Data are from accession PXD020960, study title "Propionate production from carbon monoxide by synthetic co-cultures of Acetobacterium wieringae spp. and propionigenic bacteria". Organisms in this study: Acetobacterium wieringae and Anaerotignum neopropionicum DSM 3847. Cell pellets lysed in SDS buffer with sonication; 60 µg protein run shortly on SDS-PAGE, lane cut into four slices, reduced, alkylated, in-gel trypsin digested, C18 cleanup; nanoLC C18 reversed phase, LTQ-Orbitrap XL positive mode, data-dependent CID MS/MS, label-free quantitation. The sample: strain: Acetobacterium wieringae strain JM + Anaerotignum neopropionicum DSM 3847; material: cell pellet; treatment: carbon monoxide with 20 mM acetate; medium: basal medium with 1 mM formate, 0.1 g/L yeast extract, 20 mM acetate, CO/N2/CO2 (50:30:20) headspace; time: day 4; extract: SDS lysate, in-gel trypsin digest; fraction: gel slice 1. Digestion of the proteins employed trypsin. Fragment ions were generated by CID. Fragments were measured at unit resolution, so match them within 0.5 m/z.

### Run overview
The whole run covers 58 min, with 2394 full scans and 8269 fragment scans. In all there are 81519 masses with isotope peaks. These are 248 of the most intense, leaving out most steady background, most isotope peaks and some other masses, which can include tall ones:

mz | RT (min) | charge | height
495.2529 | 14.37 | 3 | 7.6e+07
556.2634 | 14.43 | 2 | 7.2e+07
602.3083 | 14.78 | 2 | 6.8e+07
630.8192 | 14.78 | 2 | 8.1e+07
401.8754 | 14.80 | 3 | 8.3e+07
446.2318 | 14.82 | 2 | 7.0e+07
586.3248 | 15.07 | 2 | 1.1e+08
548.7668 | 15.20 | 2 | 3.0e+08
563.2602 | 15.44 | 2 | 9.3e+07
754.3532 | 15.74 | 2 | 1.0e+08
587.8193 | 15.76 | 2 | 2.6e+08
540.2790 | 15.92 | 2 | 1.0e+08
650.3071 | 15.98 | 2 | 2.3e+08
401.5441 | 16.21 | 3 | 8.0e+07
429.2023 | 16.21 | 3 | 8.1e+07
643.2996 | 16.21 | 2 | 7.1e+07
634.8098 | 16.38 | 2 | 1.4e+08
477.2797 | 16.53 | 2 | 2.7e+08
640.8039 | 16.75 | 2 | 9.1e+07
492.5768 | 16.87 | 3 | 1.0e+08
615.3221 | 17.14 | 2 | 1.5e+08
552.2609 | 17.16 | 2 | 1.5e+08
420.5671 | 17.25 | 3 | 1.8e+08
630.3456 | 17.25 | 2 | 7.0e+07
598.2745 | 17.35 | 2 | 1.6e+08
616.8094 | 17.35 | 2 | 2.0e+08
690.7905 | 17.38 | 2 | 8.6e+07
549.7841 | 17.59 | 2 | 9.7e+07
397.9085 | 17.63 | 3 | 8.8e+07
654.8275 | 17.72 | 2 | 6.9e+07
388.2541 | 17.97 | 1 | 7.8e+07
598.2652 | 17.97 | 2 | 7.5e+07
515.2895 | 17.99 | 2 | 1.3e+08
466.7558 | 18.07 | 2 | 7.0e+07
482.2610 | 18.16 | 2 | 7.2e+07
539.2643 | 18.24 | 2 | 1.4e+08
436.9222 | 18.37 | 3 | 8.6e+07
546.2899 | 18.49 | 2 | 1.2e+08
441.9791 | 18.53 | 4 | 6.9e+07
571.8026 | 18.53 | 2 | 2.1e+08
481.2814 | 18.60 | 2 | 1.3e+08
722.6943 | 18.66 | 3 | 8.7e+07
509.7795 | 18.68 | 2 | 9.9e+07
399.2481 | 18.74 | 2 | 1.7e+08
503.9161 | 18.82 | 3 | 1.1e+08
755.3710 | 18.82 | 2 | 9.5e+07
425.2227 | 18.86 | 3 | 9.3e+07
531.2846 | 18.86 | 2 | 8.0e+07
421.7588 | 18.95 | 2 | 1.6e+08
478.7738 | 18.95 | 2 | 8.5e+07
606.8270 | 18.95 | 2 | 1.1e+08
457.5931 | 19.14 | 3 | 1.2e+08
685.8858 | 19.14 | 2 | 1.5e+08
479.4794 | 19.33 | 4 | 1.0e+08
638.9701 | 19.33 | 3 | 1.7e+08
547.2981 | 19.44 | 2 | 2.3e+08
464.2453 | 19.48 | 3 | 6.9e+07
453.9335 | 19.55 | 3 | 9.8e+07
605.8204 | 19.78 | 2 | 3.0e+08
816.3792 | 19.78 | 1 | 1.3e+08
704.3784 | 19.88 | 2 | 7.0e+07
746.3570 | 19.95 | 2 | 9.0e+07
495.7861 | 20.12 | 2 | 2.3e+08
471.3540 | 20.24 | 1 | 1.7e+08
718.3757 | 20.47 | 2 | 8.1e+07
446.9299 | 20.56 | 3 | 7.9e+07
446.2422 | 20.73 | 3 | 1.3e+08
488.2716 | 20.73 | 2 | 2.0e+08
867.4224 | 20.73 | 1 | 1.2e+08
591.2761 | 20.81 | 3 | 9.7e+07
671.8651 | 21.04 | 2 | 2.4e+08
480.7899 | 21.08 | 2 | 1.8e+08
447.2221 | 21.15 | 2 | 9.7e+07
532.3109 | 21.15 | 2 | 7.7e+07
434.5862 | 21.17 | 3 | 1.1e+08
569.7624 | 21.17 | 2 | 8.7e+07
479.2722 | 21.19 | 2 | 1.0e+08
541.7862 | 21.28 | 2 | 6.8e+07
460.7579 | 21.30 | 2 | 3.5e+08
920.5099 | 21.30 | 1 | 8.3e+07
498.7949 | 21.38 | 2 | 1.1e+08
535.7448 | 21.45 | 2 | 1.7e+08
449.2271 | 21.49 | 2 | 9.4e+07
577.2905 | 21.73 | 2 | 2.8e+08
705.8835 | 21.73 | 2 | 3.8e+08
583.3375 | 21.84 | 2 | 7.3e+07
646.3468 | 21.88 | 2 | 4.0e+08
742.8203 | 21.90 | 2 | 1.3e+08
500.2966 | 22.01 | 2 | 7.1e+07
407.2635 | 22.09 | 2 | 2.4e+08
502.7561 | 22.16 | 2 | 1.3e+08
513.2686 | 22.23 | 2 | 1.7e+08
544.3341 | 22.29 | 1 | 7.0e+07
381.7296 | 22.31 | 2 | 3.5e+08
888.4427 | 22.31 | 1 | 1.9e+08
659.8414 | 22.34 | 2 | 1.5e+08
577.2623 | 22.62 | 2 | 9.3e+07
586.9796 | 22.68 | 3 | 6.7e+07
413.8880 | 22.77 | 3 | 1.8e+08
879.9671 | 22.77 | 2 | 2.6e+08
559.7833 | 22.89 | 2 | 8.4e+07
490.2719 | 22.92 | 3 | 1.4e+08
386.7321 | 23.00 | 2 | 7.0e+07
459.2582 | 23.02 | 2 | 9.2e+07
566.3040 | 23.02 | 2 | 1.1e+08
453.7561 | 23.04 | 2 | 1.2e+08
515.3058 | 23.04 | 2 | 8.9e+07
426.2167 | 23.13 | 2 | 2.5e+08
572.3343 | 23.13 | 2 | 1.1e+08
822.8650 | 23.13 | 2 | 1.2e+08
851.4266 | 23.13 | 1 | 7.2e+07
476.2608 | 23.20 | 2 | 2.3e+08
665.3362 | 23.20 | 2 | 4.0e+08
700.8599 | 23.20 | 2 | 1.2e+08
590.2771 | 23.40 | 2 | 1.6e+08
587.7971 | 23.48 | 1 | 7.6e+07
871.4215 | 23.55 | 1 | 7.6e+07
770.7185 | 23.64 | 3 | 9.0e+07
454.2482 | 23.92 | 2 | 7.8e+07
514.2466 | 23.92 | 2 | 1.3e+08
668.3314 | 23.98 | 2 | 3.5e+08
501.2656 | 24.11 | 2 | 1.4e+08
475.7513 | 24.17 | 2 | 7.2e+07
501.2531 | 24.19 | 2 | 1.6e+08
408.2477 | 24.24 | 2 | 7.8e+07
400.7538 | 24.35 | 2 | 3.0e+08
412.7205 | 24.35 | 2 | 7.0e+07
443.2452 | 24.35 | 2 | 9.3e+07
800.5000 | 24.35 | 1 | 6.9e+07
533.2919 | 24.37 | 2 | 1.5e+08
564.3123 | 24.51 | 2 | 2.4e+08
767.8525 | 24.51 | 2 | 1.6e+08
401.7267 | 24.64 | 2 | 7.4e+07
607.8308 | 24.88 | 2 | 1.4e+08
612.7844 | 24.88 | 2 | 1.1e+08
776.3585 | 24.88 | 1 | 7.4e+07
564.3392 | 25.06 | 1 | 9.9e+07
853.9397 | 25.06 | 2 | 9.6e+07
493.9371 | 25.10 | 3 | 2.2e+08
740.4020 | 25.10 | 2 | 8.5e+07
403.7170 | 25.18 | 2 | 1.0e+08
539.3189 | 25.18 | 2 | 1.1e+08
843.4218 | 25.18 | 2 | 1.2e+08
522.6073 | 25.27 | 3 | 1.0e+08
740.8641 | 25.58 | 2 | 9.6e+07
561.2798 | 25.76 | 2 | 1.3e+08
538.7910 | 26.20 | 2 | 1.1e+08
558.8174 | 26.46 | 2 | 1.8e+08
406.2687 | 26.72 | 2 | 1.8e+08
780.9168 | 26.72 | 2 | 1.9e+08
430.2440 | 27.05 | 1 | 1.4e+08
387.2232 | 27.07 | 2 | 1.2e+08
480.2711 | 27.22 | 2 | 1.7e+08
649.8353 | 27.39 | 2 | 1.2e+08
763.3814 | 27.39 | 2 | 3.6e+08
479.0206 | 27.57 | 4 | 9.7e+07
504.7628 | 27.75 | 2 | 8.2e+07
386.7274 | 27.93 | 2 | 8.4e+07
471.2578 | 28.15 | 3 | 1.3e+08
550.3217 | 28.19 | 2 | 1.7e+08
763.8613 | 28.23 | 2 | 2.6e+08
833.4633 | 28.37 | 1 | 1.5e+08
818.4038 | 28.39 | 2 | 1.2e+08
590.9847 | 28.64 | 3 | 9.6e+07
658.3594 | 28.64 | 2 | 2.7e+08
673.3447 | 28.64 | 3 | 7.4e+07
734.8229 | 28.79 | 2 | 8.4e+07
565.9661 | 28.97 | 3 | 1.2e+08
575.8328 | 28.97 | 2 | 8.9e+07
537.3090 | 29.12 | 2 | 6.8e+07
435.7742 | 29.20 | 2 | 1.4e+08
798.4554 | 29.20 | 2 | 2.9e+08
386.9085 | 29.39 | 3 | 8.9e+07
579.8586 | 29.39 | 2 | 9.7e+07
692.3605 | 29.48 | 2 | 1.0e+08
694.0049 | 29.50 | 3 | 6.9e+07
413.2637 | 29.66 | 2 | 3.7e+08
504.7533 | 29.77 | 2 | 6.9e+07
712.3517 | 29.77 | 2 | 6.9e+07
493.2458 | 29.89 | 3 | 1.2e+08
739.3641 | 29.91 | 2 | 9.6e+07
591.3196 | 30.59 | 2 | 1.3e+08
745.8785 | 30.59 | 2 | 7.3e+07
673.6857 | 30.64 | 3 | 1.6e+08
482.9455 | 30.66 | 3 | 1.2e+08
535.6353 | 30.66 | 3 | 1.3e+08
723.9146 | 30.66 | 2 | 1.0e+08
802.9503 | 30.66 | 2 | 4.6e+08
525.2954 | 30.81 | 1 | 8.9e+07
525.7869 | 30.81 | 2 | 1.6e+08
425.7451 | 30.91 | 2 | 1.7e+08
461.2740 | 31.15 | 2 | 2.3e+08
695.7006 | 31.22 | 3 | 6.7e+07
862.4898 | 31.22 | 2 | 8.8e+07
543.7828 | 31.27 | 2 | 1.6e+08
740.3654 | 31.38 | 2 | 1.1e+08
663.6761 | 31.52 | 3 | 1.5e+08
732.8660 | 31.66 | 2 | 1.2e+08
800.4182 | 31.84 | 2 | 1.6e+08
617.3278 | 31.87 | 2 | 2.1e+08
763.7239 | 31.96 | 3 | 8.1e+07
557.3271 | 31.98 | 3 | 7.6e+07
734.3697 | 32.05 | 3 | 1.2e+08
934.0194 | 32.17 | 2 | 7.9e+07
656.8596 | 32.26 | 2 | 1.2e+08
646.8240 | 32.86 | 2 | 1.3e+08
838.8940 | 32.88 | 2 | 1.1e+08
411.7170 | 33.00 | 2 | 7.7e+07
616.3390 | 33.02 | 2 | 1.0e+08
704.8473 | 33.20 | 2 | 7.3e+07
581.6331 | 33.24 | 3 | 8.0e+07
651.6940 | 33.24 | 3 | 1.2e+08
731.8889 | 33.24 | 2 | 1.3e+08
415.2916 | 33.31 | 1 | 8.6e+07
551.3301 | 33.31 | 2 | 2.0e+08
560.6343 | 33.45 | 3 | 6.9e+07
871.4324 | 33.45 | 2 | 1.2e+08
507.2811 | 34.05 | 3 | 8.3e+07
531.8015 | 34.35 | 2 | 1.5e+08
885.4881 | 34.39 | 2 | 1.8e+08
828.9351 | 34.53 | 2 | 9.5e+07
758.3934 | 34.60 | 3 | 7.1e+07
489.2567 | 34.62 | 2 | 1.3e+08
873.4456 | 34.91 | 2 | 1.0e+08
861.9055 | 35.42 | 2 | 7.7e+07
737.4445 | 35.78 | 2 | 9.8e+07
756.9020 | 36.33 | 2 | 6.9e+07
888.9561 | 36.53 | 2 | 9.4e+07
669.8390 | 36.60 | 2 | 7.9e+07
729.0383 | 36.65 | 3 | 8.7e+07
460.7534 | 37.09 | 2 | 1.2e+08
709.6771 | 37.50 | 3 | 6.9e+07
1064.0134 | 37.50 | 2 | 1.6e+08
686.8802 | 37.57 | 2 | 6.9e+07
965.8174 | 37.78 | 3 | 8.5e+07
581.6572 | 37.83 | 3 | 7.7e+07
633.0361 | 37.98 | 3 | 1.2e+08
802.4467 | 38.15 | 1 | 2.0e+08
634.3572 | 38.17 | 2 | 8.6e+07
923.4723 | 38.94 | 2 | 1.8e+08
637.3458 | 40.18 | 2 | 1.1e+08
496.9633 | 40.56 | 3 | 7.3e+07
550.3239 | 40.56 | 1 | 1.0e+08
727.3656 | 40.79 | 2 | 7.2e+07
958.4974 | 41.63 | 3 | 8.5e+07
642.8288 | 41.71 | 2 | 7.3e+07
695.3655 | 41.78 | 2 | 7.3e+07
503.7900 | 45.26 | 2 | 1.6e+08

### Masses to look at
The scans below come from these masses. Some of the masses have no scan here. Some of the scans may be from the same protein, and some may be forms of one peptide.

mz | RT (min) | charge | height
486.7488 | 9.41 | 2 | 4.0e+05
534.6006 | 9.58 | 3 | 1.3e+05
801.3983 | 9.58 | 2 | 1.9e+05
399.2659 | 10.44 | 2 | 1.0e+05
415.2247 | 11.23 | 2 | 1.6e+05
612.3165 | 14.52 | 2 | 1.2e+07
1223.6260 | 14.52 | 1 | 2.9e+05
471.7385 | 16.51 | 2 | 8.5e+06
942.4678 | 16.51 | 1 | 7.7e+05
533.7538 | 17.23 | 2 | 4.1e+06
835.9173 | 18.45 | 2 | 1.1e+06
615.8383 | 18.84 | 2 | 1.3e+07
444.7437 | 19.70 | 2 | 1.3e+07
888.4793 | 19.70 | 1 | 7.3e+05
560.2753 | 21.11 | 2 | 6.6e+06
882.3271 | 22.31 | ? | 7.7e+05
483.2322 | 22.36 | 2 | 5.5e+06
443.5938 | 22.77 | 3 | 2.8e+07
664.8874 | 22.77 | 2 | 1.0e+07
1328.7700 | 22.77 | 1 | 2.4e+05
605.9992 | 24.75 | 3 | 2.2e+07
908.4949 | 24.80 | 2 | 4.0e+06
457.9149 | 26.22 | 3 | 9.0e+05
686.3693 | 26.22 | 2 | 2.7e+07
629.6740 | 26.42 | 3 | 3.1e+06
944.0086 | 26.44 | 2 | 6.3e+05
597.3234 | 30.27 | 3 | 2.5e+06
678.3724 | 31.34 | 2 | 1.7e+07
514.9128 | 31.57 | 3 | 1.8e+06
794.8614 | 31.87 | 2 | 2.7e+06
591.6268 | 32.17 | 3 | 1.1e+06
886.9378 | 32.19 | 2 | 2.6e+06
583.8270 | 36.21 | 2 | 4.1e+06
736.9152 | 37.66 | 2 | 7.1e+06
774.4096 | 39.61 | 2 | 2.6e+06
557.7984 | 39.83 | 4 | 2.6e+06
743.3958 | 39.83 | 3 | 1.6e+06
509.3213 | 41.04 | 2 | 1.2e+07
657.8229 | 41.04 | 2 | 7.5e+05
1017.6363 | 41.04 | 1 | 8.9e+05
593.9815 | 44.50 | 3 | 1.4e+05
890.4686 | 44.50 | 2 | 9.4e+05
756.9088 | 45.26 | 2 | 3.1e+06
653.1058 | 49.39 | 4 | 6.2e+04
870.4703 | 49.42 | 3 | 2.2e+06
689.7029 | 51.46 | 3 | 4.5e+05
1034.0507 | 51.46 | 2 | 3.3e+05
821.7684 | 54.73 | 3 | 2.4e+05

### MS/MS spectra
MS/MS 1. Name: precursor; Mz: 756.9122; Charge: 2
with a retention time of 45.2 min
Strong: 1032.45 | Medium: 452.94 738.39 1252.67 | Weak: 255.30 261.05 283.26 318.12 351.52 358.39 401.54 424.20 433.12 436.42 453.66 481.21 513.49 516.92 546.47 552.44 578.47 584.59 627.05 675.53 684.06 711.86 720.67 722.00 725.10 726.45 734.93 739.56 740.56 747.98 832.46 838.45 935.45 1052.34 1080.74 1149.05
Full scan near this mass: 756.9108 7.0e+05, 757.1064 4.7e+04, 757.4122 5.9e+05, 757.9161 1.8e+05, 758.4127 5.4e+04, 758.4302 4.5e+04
Assignments:
  433.12 y4
  546.47 y5 +I
  675.53 y6 +E
  935.45 y8 +FI
  1032.45 y9 +P
  516.92 y9 2+
  1252.67 y11 +GY
  627.05 y11 2+
  261.05 b2 +IF
  318.12 b3 +G
  481.21 b4 +Y
  838.45 b7 +PFI
  1080.74 b9 +EI
  452.94 a4
  747.98 precursor-H2O 2+
Assignment: IFGYPFIEISAQK (0.99)

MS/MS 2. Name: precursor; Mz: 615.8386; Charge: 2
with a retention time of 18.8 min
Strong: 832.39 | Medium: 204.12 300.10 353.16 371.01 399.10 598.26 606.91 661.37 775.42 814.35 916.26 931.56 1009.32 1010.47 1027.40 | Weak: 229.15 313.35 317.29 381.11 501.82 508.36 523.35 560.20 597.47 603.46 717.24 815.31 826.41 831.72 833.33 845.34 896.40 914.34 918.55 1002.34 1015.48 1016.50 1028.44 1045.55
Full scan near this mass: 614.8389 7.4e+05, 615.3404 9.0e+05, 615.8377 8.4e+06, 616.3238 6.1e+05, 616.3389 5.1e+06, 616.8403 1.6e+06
Assignments:
  204.12 y2 +GK
  317.29 y3 +I
  560.20 y6 +TAA
  661.37 y7 +T
  775.42 y8 +N
  832.39 y9 +G
  931.56 y10 +V
  1002.34 y11 +A
  501.82 y11 2+
  229.15 b2 +LD
  300.10 b3 +A
  399.10 b4 +V
  1027.40 b11
  814.35 y9-H2O
  381.11 b4-H2O
  826.41 b9-NH3
  896.40 b10-H2O
  1009.32 b11-H2O
  1010.47 b11-NH3
  371.01 a4 or y4-NH3
  606.91 precursor-H2O 2+
  833.33 y9 iso1
  1028.44 b11 iso1
Assignment: LDAVGNTTAAIGK (0.99)

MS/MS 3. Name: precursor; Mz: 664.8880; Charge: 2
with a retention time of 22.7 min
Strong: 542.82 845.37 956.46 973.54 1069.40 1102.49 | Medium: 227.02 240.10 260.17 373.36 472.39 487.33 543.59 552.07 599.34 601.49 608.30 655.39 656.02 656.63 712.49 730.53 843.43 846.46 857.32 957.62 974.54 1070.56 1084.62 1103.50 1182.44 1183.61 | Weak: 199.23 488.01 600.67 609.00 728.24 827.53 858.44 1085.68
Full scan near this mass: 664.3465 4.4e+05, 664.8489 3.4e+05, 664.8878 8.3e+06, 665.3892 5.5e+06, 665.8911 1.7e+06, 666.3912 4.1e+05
Assignments:
  260.17 y2 +LK
  373.36 y3 +L
  472.39 y4 +V
  601.49 y5 +E
  730.53 y6 +E
  845.37 y7 +D
  973.54 y8 +K
  487.33 y8 2+
  1102.49 y9 +E
  552.07 y9 2+
  608.30 y10 2+ +I
  227.02 b2 +LI
  599.34 b5 +EKD
  728.24 b6 +E
  857.32 b7 +E
  956.46 b8 +V
  1069.40 b9 +L
  1182.44 b10 +L
  712.49 y6-H2O
  1084.62 y9-H2O
  199.23 a2
  656.02 precursor-H2O 2+
  846.46 y7 iso1
  858.44 b7 iso1
  957.62 b8 iso1
  974.54 y8 iso1
  1070.56 b9 iso1
  1103.50 y9 iso1
  1183.61 b10 iso1
Assignment: LIEKDEEVLLK (0.99)

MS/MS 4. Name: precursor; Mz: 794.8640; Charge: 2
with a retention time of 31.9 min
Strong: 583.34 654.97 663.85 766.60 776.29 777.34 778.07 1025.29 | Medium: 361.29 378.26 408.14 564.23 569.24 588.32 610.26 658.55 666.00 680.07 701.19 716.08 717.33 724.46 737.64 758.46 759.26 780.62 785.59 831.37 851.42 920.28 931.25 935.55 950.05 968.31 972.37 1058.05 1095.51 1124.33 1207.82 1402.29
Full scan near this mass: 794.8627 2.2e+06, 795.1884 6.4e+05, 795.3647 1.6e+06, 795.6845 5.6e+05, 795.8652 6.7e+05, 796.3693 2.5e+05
Assignments:
  610.26 y5
  851.42 y7 +QL
  1025.29 y9 +SS
  663.85 y12 2+ +SDV
  737.64 y13 2+ +F
  564.23 b5
  1124.33 b10-H2O or y10
  785.59 precursor-H2O 2+
Assignment: DFSDVSSQLYNDAK (0.90)

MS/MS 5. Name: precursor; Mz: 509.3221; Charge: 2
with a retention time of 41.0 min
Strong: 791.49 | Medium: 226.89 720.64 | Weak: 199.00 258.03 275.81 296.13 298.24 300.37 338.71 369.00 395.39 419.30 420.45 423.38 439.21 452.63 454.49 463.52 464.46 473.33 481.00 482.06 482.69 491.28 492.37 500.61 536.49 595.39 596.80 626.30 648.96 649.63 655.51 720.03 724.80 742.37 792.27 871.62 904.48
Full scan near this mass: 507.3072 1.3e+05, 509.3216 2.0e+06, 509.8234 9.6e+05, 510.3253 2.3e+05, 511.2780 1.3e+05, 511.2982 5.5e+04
Assignments:
  423.38 y3 +FEK
  720.64 y6 +AIL
  791.49 y7 +A
  904.48 y8 +L
  226.89 b2 +IL
  298.24 b3 +A
  482.06 b5 +AI
  595.39 b6 +L
  199.00 a2
Assignment: ILAAILFEK (0.99)

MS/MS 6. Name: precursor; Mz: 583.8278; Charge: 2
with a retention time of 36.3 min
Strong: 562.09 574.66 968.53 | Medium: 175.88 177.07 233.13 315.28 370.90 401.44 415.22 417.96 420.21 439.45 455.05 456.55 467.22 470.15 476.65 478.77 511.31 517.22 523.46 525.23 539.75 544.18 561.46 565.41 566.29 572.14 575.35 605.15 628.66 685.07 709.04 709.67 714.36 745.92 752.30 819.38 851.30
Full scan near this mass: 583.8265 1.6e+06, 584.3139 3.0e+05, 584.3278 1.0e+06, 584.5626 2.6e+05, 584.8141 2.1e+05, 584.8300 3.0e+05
Assignments:
  605.15 y5
  752.30 y6 +F
  968.53 y8 +DT
  415.22 b4
  562.09 b5 +F
  709.04 b6 +F
  544.18 b5-H2O
  574.66 precursor-H2O 2+
Assignment: VVDTFFPITK (0.90)

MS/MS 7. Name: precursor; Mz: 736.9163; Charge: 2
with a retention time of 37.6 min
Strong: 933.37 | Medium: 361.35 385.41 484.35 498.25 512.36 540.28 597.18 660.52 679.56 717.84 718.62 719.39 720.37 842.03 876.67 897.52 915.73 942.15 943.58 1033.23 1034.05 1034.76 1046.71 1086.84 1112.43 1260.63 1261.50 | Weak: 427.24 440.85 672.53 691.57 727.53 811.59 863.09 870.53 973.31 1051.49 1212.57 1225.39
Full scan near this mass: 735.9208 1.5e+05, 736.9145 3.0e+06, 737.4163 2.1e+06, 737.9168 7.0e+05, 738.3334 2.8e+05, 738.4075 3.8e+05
Assignments:
  361.35 y3 +LTK
  660.52 y6 +EVA
  933.37 y9 +GDT
  1046.71 y10 +L
  1260.63 y12 +DV
  427.24 b4
  540.28 b5 +L
  597.18 b6 +G
  1112.43 b11
  1225.39 b12 +L
  512.36 a5
  1261.50 y12 iso1
Assignment: IVDVLGDTEVALTK (0.99)

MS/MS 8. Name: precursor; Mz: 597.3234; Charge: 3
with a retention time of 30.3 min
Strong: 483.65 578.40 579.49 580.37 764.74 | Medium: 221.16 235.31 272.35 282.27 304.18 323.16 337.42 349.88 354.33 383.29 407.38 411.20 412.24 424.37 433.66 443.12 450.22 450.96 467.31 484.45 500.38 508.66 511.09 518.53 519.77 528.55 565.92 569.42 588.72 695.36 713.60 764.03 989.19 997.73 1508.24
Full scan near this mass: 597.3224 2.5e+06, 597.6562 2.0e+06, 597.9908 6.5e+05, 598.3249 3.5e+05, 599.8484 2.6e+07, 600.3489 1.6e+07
Assignments: none
Assignment: no confident match

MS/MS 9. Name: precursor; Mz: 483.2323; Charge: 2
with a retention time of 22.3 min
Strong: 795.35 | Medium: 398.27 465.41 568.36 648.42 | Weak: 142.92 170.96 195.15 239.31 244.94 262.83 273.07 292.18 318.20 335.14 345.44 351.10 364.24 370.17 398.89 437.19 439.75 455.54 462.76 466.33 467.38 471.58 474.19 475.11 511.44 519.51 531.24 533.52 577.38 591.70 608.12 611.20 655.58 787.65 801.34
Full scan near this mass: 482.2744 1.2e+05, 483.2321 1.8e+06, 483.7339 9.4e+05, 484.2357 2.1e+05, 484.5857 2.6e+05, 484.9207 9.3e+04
Assignments:
  648.42 y6
  795.35 y7 +F
  398.27 y7 2+
  170.96 b2 +GI
  318.20 b3 +F
  801.34 b8-H2O
  474.19 precursor-H2O 2+
Assignment: GIFDEDAAK (0.80)

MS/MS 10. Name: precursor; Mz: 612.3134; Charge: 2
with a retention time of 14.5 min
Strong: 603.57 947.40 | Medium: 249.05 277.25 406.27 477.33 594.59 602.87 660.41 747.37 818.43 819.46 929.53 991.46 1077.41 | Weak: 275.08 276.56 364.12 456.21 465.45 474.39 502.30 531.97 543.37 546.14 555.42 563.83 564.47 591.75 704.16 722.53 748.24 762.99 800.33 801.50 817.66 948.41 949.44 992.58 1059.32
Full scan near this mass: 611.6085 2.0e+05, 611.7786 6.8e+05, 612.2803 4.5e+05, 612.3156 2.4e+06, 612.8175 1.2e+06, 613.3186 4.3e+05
Assignments:
  275.08 y2 +QK
  502.30 y4 +NI
  660.41 y6 +GT
  747.37 y7 +S
  818.43 y8 +A
  947.40 y9 +E
  474.39 y9 2+
  277.25 b2 +LY
  406.27 b3 +E
  477.33 b4 +A
  564.47 b5 +S
  722.53 b7 +GT
  949.44 b9 +NI
  1077.41 b10 +Q
  800.33 y8-H2O
  929.53 y9-H2O
  546.14 b5-H2O
  704.16 b7-H2O
  1059.32 b10-H2O
  249.05 a2
  603.57 precursor-H2O 2+
  748.24 y7 iso1
  819.46 y8 iso1
  948.41 y9 iso1
Assignment: LYEASGTNIQK (0.90)

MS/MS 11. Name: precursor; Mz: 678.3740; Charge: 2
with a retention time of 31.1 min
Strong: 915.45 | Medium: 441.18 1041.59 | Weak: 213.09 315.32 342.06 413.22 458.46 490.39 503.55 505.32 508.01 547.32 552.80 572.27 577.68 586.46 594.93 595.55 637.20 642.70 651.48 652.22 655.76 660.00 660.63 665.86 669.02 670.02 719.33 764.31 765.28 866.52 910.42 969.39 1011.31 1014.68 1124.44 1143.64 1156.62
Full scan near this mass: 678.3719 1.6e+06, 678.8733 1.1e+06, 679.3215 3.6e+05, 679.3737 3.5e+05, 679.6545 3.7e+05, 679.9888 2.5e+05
Assignments:
  547.32 y5
  719.33 y7 +GD
  915.45 y9 +PV
  1014.68 y10 +V
  508.01 y10 2+
  1143.64 y11 +E
  572.27 y11 2+
  213.09 b2 +IV
  342.06 b3 +E
  441.18 b4 +V
  1124.44 b11
  413.22 a4
Assignment: IVEVPVGDAMIGR (0.99)

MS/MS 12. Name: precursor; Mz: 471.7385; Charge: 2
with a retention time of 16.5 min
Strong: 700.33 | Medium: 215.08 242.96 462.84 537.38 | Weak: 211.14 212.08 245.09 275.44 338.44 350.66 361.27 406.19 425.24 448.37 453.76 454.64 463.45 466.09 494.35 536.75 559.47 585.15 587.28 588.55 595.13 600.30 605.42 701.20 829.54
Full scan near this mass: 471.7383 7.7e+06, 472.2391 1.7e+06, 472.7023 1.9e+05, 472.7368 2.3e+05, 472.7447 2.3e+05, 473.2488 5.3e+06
Assignments:
  338.44 y2 +YR
  466.09 y3 +Q
  537.38 y4 +A
  700.33 y5 +Y
  350.66 y5 2+
  829.54 y6 +E
  242.96 b2 +IE
  406.19 b3 +Y
  448.37 y3-H2O
  215.08 a2
  462.84 precursor-H2O 2+
  701.20 y5 iso1
Assignment: IEYAQYR (0.99)

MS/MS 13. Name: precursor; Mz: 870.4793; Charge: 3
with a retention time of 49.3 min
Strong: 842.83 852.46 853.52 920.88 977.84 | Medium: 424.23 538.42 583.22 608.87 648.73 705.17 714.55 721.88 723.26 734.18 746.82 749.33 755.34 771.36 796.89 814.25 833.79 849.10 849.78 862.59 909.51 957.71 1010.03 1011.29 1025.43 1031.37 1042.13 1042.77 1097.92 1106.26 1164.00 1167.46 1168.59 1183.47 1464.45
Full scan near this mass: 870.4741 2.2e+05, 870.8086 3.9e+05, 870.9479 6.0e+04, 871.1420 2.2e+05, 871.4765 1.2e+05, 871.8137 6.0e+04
Assignments:
  771.36 y7
  957.71 y9 +AD
  842.83 y15 2+
  920.88 y17 2+ +GV
  977.84 y18 2+ +N
  1042.13 y19 2+ +E
  1106.26 y20 2+ +Q
  1164.00 y21 2+ +D
  862.59 b16 2+
  853.52 b16-H2O 2+
  648.73 y12 2+ or b12-H2O 2+
  721.88 b13 2+ or y13 2+
  1025.43 b19-NH3 2+ or b19-H2O 2+
  1167.46 y11 or b11
Assignment: GLLDQENGVQLM[+15.9949]KPIADLDALLAR (0.90)

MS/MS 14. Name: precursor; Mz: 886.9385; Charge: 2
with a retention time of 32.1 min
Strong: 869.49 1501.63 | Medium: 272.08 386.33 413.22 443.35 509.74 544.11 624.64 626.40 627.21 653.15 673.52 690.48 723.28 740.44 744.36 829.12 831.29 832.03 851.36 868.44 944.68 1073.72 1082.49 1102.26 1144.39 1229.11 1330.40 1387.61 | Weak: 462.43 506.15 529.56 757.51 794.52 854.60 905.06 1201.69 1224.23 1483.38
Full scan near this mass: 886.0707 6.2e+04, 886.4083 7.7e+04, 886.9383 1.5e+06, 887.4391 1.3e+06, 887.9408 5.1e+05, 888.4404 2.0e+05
Assignments:
  272.08 y2 +PR
  386.33 y3 +N
  443.35 y4 +G
  544.11 y5 +T
  673.52 y6 +E
  744.36 y7 +A
  831.29 y8 +S
  1144.39 y11 +AEL
  829.12 b8
  1330.40 b13
  1387.61 b14 +G
  1501.63 b15 +N
  1082.49 b11-H2O
Assignment: GLLDTEAELSAETGNPR (0.99)

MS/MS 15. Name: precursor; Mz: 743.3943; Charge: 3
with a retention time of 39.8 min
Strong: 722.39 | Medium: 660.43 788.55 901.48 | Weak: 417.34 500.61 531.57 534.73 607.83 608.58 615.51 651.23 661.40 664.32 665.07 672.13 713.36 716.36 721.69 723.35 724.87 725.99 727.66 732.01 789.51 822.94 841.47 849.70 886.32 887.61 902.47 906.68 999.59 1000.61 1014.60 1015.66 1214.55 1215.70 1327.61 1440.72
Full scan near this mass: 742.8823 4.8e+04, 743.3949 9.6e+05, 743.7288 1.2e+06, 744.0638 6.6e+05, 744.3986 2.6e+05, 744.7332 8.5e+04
Assignments:
  660.43 y5
  788.55 y6 +K
  901.48 y7 +I
  1014.60 y8 +I
  615.51 y10 2+ +SQ
  672.13 y11 2+ +I
  849.70 y14 2+ +PEE
  886.32 b7
  999.59 b8 +I
  1214.55 b10 +SQ
  607.83 b10 2+
  1327.61 b11 +I
  664.32 b11 2+
  1440.72 b12 +I
  906.68 b15 2+ +KNE
  661.40 y5 iso1
  789.51 y6 iso1
  902.47 y7 iso1
  1000.61 b8 iso1
  1015.66 y8 iso1
  1215.70 b10 iso1
Assignment: M[+15.9949]NLRPEEISQIIKNEIER (0.99)

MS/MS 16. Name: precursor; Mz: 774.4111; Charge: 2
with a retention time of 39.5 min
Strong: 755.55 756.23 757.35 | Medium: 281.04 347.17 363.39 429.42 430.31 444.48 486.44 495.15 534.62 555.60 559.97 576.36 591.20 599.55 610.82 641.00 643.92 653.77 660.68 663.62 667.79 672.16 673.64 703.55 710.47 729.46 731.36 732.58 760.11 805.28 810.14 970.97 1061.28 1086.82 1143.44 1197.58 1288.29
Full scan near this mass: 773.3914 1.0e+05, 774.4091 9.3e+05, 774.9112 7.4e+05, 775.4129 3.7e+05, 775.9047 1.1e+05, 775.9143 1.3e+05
Assignments: none
Assignment: none found

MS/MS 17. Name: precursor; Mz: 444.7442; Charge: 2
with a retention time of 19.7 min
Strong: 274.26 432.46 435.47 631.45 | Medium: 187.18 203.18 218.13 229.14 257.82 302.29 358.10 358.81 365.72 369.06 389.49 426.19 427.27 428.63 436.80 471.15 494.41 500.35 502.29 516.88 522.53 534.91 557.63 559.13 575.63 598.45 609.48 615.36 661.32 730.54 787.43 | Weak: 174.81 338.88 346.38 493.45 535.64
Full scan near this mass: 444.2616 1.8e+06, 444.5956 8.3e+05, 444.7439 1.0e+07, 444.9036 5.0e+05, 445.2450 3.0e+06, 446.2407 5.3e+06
Assignments:
  274.26 y2 +VR
  502.29 y4 +ID
  631.45 y5 +E
  730.54 y6 +V
  787.43 y7 +G
  500.35 b5
  615.36 b6 +D
  435.47 precursor-H2O 2+
Assignment: TGVEIDVR (0.99)

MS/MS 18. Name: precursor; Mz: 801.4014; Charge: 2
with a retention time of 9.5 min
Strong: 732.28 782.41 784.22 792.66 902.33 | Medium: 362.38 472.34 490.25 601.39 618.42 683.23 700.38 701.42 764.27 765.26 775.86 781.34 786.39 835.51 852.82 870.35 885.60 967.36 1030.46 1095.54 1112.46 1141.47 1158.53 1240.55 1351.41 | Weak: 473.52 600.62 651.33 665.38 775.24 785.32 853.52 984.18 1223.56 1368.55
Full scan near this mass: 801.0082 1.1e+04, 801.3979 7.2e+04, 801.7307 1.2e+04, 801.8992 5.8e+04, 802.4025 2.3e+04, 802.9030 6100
Assignments:
  490.25 y4
  618.42 y5 +Q
  732.28 y6 +N
  902.33 y8 +VA
  1030.46 y9 +Q
  1158.53 y10 +Q
  700.38 b6
  870.35 b8 +VA
  1112.46 b10 +NQ
  1240.55 b11 +Q
  1368.55 b12 +Q
  786.39 y7-NH3
  1141.47 y10-NH3
  683.23 b6-NH3
  781.34 b7-H2O
  782.41 b7-NH3
  967.36 b9-NH3
  1095.54 b10-NH3
  1223.56 b11-NH3
  792.66 precursor-H2O 2+
Assignment: LSNEQQVANQQQSK (0.99)

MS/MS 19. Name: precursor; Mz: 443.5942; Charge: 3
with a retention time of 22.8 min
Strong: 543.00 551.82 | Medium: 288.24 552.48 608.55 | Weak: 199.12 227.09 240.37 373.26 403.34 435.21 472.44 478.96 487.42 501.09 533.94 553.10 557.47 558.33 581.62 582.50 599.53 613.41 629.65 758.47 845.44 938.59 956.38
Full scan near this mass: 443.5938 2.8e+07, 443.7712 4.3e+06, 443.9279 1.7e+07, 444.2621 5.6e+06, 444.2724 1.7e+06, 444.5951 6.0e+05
Same neutral mass as scan 3, at another charge and at about the same time. Shared peaks include scan 3's b2, y3, y4, y7, y8 2+, y9 2+ and y10 2+.
Assignments:
  373.26 y3 +LLK
  472.44 y4 +V
  845.44 y7 +DEE
  487.42 y8 2+ +K
  551.82 y9 2+ +E
  608.55 y10 2+ +I
  227.09 b2 +LI
  543.00 y9-H2O 2+
  199.12 a2
Assignment: LIEKDEEVLLK (0.99)

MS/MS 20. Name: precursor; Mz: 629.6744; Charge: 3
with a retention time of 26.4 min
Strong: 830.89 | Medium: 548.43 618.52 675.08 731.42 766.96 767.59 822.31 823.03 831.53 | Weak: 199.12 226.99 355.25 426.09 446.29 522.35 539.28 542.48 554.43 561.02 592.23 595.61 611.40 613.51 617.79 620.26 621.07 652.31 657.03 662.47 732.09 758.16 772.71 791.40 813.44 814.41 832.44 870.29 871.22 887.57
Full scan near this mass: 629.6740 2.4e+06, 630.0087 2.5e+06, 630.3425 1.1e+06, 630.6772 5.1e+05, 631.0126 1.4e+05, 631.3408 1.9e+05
Assignments:
  662.47 y6
  791.40 y7 +E
  561.02 y10 2+ +SNK
  618.52 y11 2+ +D
  675.08 y12 2+ +I
  731.42 y13 2+ +L
  766.96 y14 2+ +A
  830.89 y15 2+ +Q
  554.43 y15 3+
  887.57 y16 2+ +I
  592.23 y16 3+
  355.25 b3 +IIQ
  539.28 b5 +AL
  767.59 b7 +ID
  613.51 b11 2+
  657.03 b12 2+ +S
  199.12 a2
  548.43 y15-H2O 3+ or b10 2+
Assignment: IIQALIDSNKESEDLAK (0.99)

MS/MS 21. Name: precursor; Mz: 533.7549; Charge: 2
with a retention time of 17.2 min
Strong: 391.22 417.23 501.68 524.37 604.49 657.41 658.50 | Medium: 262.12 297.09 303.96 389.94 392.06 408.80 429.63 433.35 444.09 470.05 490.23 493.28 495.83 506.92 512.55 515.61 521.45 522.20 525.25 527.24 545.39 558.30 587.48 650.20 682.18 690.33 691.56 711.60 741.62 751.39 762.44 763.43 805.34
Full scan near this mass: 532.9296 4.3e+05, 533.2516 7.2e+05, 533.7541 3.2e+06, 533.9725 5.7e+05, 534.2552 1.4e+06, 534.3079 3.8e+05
Assignments:
  303.96 y2 +ER
  417.23 y3 +L
  545.39 y4 +Q
  805.34 y6 +M[+15.9949]L
  262.12 b2 +M[+15.9949]N
  650.20 b5 +M[+15.9949]LQ
  527.24 y4-H2O
  391.22 b3-H2O
Assignment: M[+15.9949]NM[+15.9949]LQLER (0.99)

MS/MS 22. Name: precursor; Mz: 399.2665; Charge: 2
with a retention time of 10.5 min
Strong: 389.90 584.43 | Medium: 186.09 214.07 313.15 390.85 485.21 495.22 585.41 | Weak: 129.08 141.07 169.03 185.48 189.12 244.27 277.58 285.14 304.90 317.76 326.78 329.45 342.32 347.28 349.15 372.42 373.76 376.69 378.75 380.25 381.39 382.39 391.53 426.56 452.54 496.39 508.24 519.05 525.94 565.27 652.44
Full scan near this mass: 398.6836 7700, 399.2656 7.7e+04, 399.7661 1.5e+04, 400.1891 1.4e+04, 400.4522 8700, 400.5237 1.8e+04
Assignments:
  244.27 y2 +PK
  485.21 y4 +IK
  584.43 y5 +V
  214.07 b2 +NV
  313.15 b3 +V
  129.08 y1-H2O
  186.09 a2
  285.14 a3
  389.90 precursor-H2O 2+
  585.41 y5 iso1
Assignment: NVVIKPK (0.98)

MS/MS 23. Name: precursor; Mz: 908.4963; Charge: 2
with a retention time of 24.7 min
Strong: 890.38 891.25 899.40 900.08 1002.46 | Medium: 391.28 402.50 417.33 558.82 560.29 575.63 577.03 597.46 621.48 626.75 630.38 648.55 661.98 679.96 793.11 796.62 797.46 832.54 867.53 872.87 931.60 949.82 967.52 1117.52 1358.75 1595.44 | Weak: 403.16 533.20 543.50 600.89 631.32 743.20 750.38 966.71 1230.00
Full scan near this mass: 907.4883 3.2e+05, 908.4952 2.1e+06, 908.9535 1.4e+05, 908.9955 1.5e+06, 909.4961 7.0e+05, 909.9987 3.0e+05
Compared with scan 2, the neutral mass is about 585.32 Da heavier. Recurring here: that scan's y6, y9, y10 and y11.
Assignments:
  560.29 y6
  832.54 y9 +GNT
  931.60 y10 +V
  1002.46 y11 +A
  1117.52 y12 +D
  1358.75 y14 +KL
  679.96 y14 2+
  750.38 b15 2+
  867.53 b8-H2O
  967.52 b9-NH3
  899.40 precursor-H2O 2+
Assignment: QITDKLDAVGNTTAAIGK (0.90)

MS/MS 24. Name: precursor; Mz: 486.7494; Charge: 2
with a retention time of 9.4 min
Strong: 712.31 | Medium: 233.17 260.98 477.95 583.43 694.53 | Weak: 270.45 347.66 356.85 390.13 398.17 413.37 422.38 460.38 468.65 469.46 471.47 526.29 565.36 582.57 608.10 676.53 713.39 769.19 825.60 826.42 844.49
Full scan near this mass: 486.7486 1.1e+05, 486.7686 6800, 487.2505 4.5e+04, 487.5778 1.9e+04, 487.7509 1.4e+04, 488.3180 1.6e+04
Assignments:
  398.17 y4
  469.46 y5 +A
  526.29 y6 +G
  583.43 y7 +G
  712.31 y8 +E
  825.60 y9 +I
  413.37 y9 2+
  390.13 b3 +FIE
  565.36 y7-H2O
  233.17 a2
  260.98 y3 or b2
  347.66 y8-H2O 2+ or b7-H2O 2+
  694.53 b7-H2O or y8-H2O
  477.95 precursor-H2O 2+
  713.39 y8 iso1
Assignment: FIEGGAHGGK (0.99)

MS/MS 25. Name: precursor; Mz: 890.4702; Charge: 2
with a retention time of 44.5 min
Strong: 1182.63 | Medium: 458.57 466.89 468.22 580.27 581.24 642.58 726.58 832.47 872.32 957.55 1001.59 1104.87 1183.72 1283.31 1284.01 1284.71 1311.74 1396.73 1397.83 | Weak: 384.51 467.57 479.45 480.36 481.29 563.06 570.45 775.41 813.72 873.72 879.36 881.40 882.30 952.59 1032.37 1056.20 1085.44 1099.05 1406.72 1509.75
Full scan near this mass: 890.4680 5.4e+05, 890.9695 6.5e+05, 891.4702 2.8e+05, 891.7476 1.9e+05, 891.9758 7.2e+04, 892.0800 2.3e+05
Assignments:
  957.55 y7
  1085.44 y9 +GA
  1182.63 y10 +P
  1283.31 y11 +T
  642.58 y11 2+
  1396.73 y12 +I
  1509.75 y13 +I
  384.51 b4
  479.45 b5-H2O
  580.27 b6-H2O
  570.45 a6
  881.40 precursor-H2O 2+
  1183.72 y10 iso1
  1397.83 y12 iso1
Assignment: VNGIITPGAYLDYLDR (0.90)

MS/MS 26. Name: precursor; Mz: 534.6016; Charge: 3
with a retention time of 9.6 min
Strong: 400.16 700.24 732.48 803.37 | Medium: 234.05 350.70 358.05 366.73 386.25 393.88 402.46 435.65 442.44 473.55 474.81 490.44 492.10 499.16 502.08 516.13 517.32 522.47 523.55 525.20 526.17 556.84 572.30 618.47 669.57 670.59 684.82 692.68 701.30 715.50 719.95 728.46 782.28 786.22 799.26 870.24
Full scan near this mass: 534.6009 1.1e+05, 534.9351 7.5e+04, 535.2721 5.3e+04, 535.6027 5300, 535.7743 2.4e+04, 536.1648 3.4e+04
The same neutral mass as scan 18, at another charge and at about the same time. Shared peaks include scan 18's b6, y4, y5 and y6.
Assignments:
  234.05 y2 +SK
  490.44 y4 +QQ
  618.47 y5 +Q
  732.48 y6 +N
  366.73 y6 2+
  803.37 y7 +A
  402.46 y7 2+
  516.13 y9 2+ +QV
  572.30 b5
  700.24 b6 +Q
  799.26 b7 +V
  400.16 b7 2+
  435.65 b8 2+ +A
  556.84 b10 2+ +NQ
  684.82 b12 2+ +QQ
  728.46 b13 2+ +S
Assignment: LSNEQQVANQQQSK (0.99)

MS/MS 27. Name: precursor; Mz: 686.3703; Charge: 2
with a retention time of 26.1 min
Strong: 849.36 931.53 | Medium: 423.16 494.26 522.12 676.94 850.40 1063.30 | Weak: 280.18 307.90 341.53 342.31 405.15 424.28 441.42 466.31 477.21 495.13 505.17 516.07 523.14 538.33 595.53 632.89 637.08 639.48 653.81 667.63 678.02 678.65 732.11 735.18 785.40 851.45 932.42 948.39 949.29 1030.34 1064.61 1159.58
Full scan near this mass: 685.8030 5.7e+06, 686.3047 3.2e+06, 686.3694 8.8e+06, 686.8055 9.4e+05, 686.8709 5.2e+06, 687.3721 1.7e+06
Compared with scan 11, this peptide measures about 15.99 Da heavier. Recurring here: scan 11's b3 and b4. Moved by the same mass, divided by the ion's charge: that scan's y9 to 931.53, y10 2+ to 516.07, y11 to 1159.58.
Assignments:
  931.53 y9
  466.31 y9 2+
  516.07 y10 2+ +V
  1159.58 y11 +E
  342.31 b3 +IVE
  441.42 b4 +V
  538.33 b5 +P
  423.16 b4-H2O
  424.28 b4-H2O iso1
  932.42 y9 iso1
Assignment: IVEVPVGDAM[+15.9949]IGR (0.99)

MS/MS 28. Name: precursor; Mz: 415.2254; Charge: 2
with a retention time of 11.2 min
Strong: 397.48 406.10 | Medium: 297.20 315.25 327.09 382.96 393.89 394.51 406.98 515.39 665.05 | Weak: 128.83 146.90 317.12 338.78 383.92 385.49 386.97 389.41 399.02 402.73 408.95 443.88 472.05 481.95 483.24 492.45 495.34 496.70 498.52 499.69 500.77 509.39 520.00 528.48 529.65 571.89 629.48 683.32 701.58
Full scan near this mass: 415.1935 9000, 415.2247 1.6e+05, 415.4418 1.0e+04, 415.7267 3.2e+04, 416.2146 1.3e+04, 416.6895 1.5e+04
Assignments:
  146.90 y1 +K
  317.12 y3 +GI
  515.39 y5 +PT
  629.48 y6 +N
  297.20 b3-H2O
  495.34 b5-H2O
  315.25 b3 or y6 2+
  406.10 precursor-H2O 2+
Assignment: EANPTGIK (0.90)

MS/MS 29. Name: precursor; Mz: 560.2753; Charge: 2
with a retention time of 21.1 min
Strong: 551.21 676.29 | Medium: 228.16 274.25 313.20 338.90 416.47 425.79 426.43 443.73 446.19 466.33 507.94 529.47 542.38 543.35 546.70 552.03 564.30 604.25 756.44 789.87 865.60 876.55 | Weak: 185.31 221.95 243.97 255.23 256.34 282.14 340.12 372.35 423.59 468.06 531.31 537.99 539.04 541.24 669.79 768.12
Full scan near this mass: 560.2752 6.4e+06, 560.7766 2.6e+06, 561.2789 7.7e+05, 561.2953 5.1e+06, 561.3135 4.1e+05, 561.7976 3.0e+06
Assignments:
  676.29 y5
  338.90 y5 2+
  876.55 y7 +SI
  243.97 b2 +DQ
  541.24 b5 +SIP
  313.20 b3-H2O
  551.21 precursor-H2O 2+
Assignment: DQSIPFQER (0.60)

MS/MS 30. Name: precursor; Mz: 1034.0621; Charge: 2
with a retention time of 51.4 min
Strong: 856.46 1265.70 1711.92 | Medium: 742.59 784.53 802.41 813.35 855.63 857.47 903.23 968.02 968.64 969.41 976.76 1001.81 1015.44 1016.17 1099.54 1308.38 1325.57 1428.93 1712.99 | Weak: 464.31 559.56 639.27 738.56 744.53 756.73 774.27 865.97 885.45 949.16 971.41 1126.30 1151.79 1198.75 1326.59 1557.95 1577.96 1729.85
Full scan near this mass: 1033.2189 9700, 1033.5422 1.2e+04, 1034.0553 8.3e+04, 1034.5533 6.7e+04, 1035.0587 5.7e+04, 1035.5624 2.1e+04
Assignments:
  742.59 y6
  855.63 y7 +I
  968.64 y8 +L
  1265.70 y11 +PTV
  1428.93 y12 +Y
  1557.95 y13 +E
  1711.92 y15 +PG
  856.46 y15 2+
  949.16 y17 2+ +GQ
  639.27 b7
  802.41 b8 +Y
  1099.54 b11 +PTV
  1325.57 b13 +LI
  1729.85 b17
  1151.79 y10-NH3
  784.53 b8-H2O
  774.27 a8
  1326.59 b13 iso1
Assignment: IGGQPGEYPTVLIGSIFYR (0.90)

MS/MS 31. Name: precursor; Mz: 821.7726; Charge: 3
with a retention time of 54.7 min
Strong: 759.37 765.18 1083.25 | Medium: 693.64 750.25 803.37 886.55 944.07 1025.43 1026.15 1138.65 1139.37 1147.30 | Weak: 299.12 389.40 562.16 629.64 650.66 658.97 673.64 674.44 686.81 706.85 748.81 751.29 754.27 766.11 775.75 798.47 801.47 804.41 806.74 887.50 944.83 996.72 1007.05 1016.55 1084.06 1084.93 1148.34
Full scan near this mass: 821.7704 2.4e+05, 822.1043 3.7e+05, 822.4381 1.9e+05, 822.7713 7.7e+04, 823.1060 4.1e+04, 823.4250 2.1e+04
Assignments:
  389.40 y3 +NKK
  801.47 y7
  693.64 y12 2+
  750.25 y13 2+ +I
  806.74 y14 2+ +L
  886.55 y15 2+ +C[+57.0215]
  944.07 y16 2+ +D
  1025.43 y17 2+ +Y
  1083.25 y18 2+ +D
  1147.30 y19 2+ +Q
  765.18 y19 3+
  299.12 b3 +AVQ
  1016.55 y17-H2O 2+
Assignment: AVQDYDC[+57.0215]LIQITELLLADNKK (0.90)

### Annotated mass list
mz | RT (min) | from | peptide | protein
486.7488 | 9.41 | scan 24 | FIEGGAHGGK | hppA1
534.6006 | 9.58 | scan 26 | LSNEQQVANQQQSK | ADP-ribosylglycohydrolase family protein (A0A5D0WI63)
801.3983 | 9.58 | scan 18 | LSNEQQVANQQQSK | ADP-ribosylglycohydrolase family protein (A0A5D0WI63)
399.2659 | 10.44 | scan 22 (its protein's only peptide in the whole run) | NVVIKPK | gshAB (rests on one peptide)
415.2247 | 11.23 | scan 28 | EANPTGIK | fructose-bisphosphate aldolase (A0ABY6HDV0)
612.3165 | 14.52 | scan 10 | LYEASGTNIQK | ntpA
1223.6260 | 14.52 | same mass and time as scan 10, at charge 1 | LYEASGTNIQK | ntpA
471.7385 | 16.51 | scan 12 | IEYAQYR | ATP synthase subunit alpha (A0A1F2PFK5)
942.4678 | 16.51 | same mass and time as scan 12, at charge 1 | IEYAQYR | ATP synthase subunit alpha (A0A1F2PFK5)
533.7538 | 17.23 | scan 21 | M[+15.9949]NM[+15.9949]LQLER | fructose-bisphosphate aldolase (A0ABY6HDV0)
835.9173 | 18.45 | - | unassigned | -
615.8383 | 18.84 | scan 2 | LDAVGNTTAAIGK | hppA1
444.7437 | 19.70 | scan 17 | TGVEIDVR | Ferrous iron transport protein B (A0A1F2PGX5)
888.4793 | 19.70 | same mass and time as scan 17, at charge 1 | TGVEIDVR | Ferrous iron transport protein B (A0A1F2PGX5)
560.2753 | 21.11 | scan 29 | DQSIPFQER (uncertain) | Ferrous iron transport protein B (A0A1F2PGX5), if the peptide is right
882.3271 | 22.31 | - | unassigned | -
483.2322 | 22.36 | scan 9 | GIFDEDAAK (uncertain) | Tetrahydromethanopterin S-methyltransferase subunit H (A0A1F2PL57), if the peptide is right
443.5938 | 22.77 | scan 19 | LIEKDEEVLLK | Ferrous iron transport protein B (A0A1F2PGX5)
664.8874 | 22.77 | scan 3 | LIEKDEEVLLK | Ferrous iron transport protein B (A0A1F2PGX5)
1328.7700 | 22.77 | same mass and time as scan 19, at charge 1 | LIEKDEEVLLK | Ferrous iron transport protein B (A0A1F2PGX5)
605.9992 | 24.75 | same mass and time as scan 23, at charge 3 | QITDKLDAVGNTTAAIGK | hppA1
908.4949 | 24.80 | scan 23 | QITDKLDAVGNTTAAIGK | hppA1
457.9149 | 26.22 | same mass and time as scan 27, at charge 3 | IVEVPVGDAM[+15.9949]IGR | ATP synthase subunit alpha (A0A1F2PFK5)
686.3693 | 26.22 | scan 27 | IVEVPVGDAM[+15.9949]IGR | ATP synthase subunit alpha (A0A1F2PFK5)
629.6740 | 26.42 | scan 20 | IIQALIDSNKESEDLAK | ADP-ribosylglycohydrolase family protein (A0A5D0WI63)
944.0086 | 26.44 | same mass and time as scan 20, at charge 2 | IIQALIDSNKESEDLAK | ADP-ribosylglycohydrolase family protein (A0A5D0WI63)
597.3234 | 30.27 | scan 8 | unassigned | -
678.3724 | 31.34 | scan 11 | IVEVPVGDAMIGR | ATP synthase subunit alpha (A0A1F2PFK5)
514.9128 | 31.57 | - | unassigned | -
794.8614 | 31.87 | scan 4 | DFSDVSSQLYNDAK | Uncharacterized protein (A0A1F2PF46)
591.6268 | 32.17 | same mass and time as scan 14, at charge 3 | GLLDTEAELSAETGNPR | Tetrahydromethanopterin S-methyltransferase subunit H (A0A1F2PL57)
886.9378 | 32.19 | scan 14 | GLLDTEAELSAETGNPR | Tetrahydromethanopterin S-methyltransferase subunit H (A0A1F2PL57)
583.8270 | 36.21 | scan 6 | VVDTFFPITK | ntpA
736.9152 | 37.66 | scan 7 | IVDVLGDTEVALTK | Tetrahydromethanopterin S-methyltransferase subunit H (A0A1F2PL57)
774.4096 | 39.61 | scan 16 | unassigned | -
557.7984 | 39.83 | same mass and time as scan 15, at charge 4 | M[+15.9949]NLRPEEISQIIKNEIER | ATP synthase subunit alpha (A0A1F2PFK5)
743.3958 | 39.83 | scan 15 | M[+15.9949]NLRPEEISQIIKNEIER | ATP synthase subunit alpha (A0A1F2PFK5)
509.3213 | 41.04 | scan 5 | ILAAILFEK | fructose-bisphosphate aldolase (A0ABY6HDV0)
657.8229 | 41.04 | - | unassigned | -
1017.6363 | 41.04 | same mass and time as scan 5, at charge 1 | ILAAILFEK | fructose-bisphosphate aldolase (A0ABY6HDV0)
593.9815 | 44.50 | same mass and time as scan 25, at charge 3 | VNGIITPGAYLDYLDR | Uncharacterized protein (A0A1F2PF46)
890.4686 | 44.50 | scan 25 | VNGIITPGAYLDYLDR | Uncharacterized protein (A0A1F2PF46)
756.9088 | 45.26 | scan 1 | IFGYPFIEISAQK | Ferrous iron transport protein B (A0A1F2PGX5)
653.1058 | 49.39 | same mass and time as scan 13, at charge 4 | GLLDQENGVQLM[+15.9949]KPIADLDALLAR | fructose-bisphosphate aldolase (A0ABY6HDV0)
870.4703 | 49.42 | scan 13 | GLLDQENGVQLM[+15.9949]KPIADLDALLAR | fructose-bisphosphate aldolase (A0ABY6HDV0)
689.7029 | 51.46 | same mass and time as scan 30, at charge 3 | IGGQPGEYPTVLIGSIFYR | Tetrahydromethanopterin S-methyltransferase subunit H (A0A1F2PL57)
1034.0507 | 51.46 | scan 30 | IGGQPGEYPTVLIGSIFYR | Tetrahydromethanopterin S-methyltransferase subunit H (A0A1F2PL57)
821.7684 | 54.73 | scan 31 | AVQDYDC[+57.0215]LIQITELLLADNKK | ADP-ribosylglycohydrolase family protein (A0A5D0WI63)

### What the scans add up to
- Scans 1, 3, 17 and 19: 3 peptides of Ferrous iron transport protein B (feoB_2, A0A1F2PGX5). These scans cover residues 123-130, 135-147 and 209-219 of its 673 residues. Scan 29 may belong here too.
- Scans 2, 23 and 24: 3 peptides of Putative K(+)-stimulated pyrophosphate-energized sodium pump (hppA1, A0A1F2PK12). These scans cover residues 432-449 and 604-613 of its 659 residues.
- Scans 4 and 25: 2 peptides of Uncharacterized protein (ACWI_31980, A0A1F2PF46). These scans cover residues 344-357 and 397-412 of its 443 residues.
- Scans 5, 13, 21 and 28: 4 peptides of fructose-bisphosphate aldolase (LNN31_18115, A0ABY6HDV0). These scans cover residues 1-8, 68-76, 106-129 and 146-153 of its 295 residues.
- Scans 6 and 10: 2 peptides of V-type ATP synthase alpha chain (ntpA, A0A136WD36, Anaerotignum neopropionicum). These scans cover residues 94-104 and 215-224 of its 591 residues.
- Scans 7, 14 and 30: 3 peptides of Tetrahydromethanopterin S-methyltransferase subunit H (ACWI_08990, A0A1F2PL57). These scans cover residues 18-36 and 56-86 of its 306 residues. Scan 9 may belong here too.
- Scans 11, 12, 15 and 27: 3 peptides of ATP synthase subunit alpha (atpA_2, A0A1F2PFK5). These scans cover residues 1-18, 94-106 and 382-388 of its 502 residues.
- Scans 18, 20, 26 and 31: 3 peptides of ADP-ribosylglycohydrolase family protein (FXB42_14840, A0A5D0WI63). These scans cover residues 344-364, 456-469 and 517-533 of its 554 residues.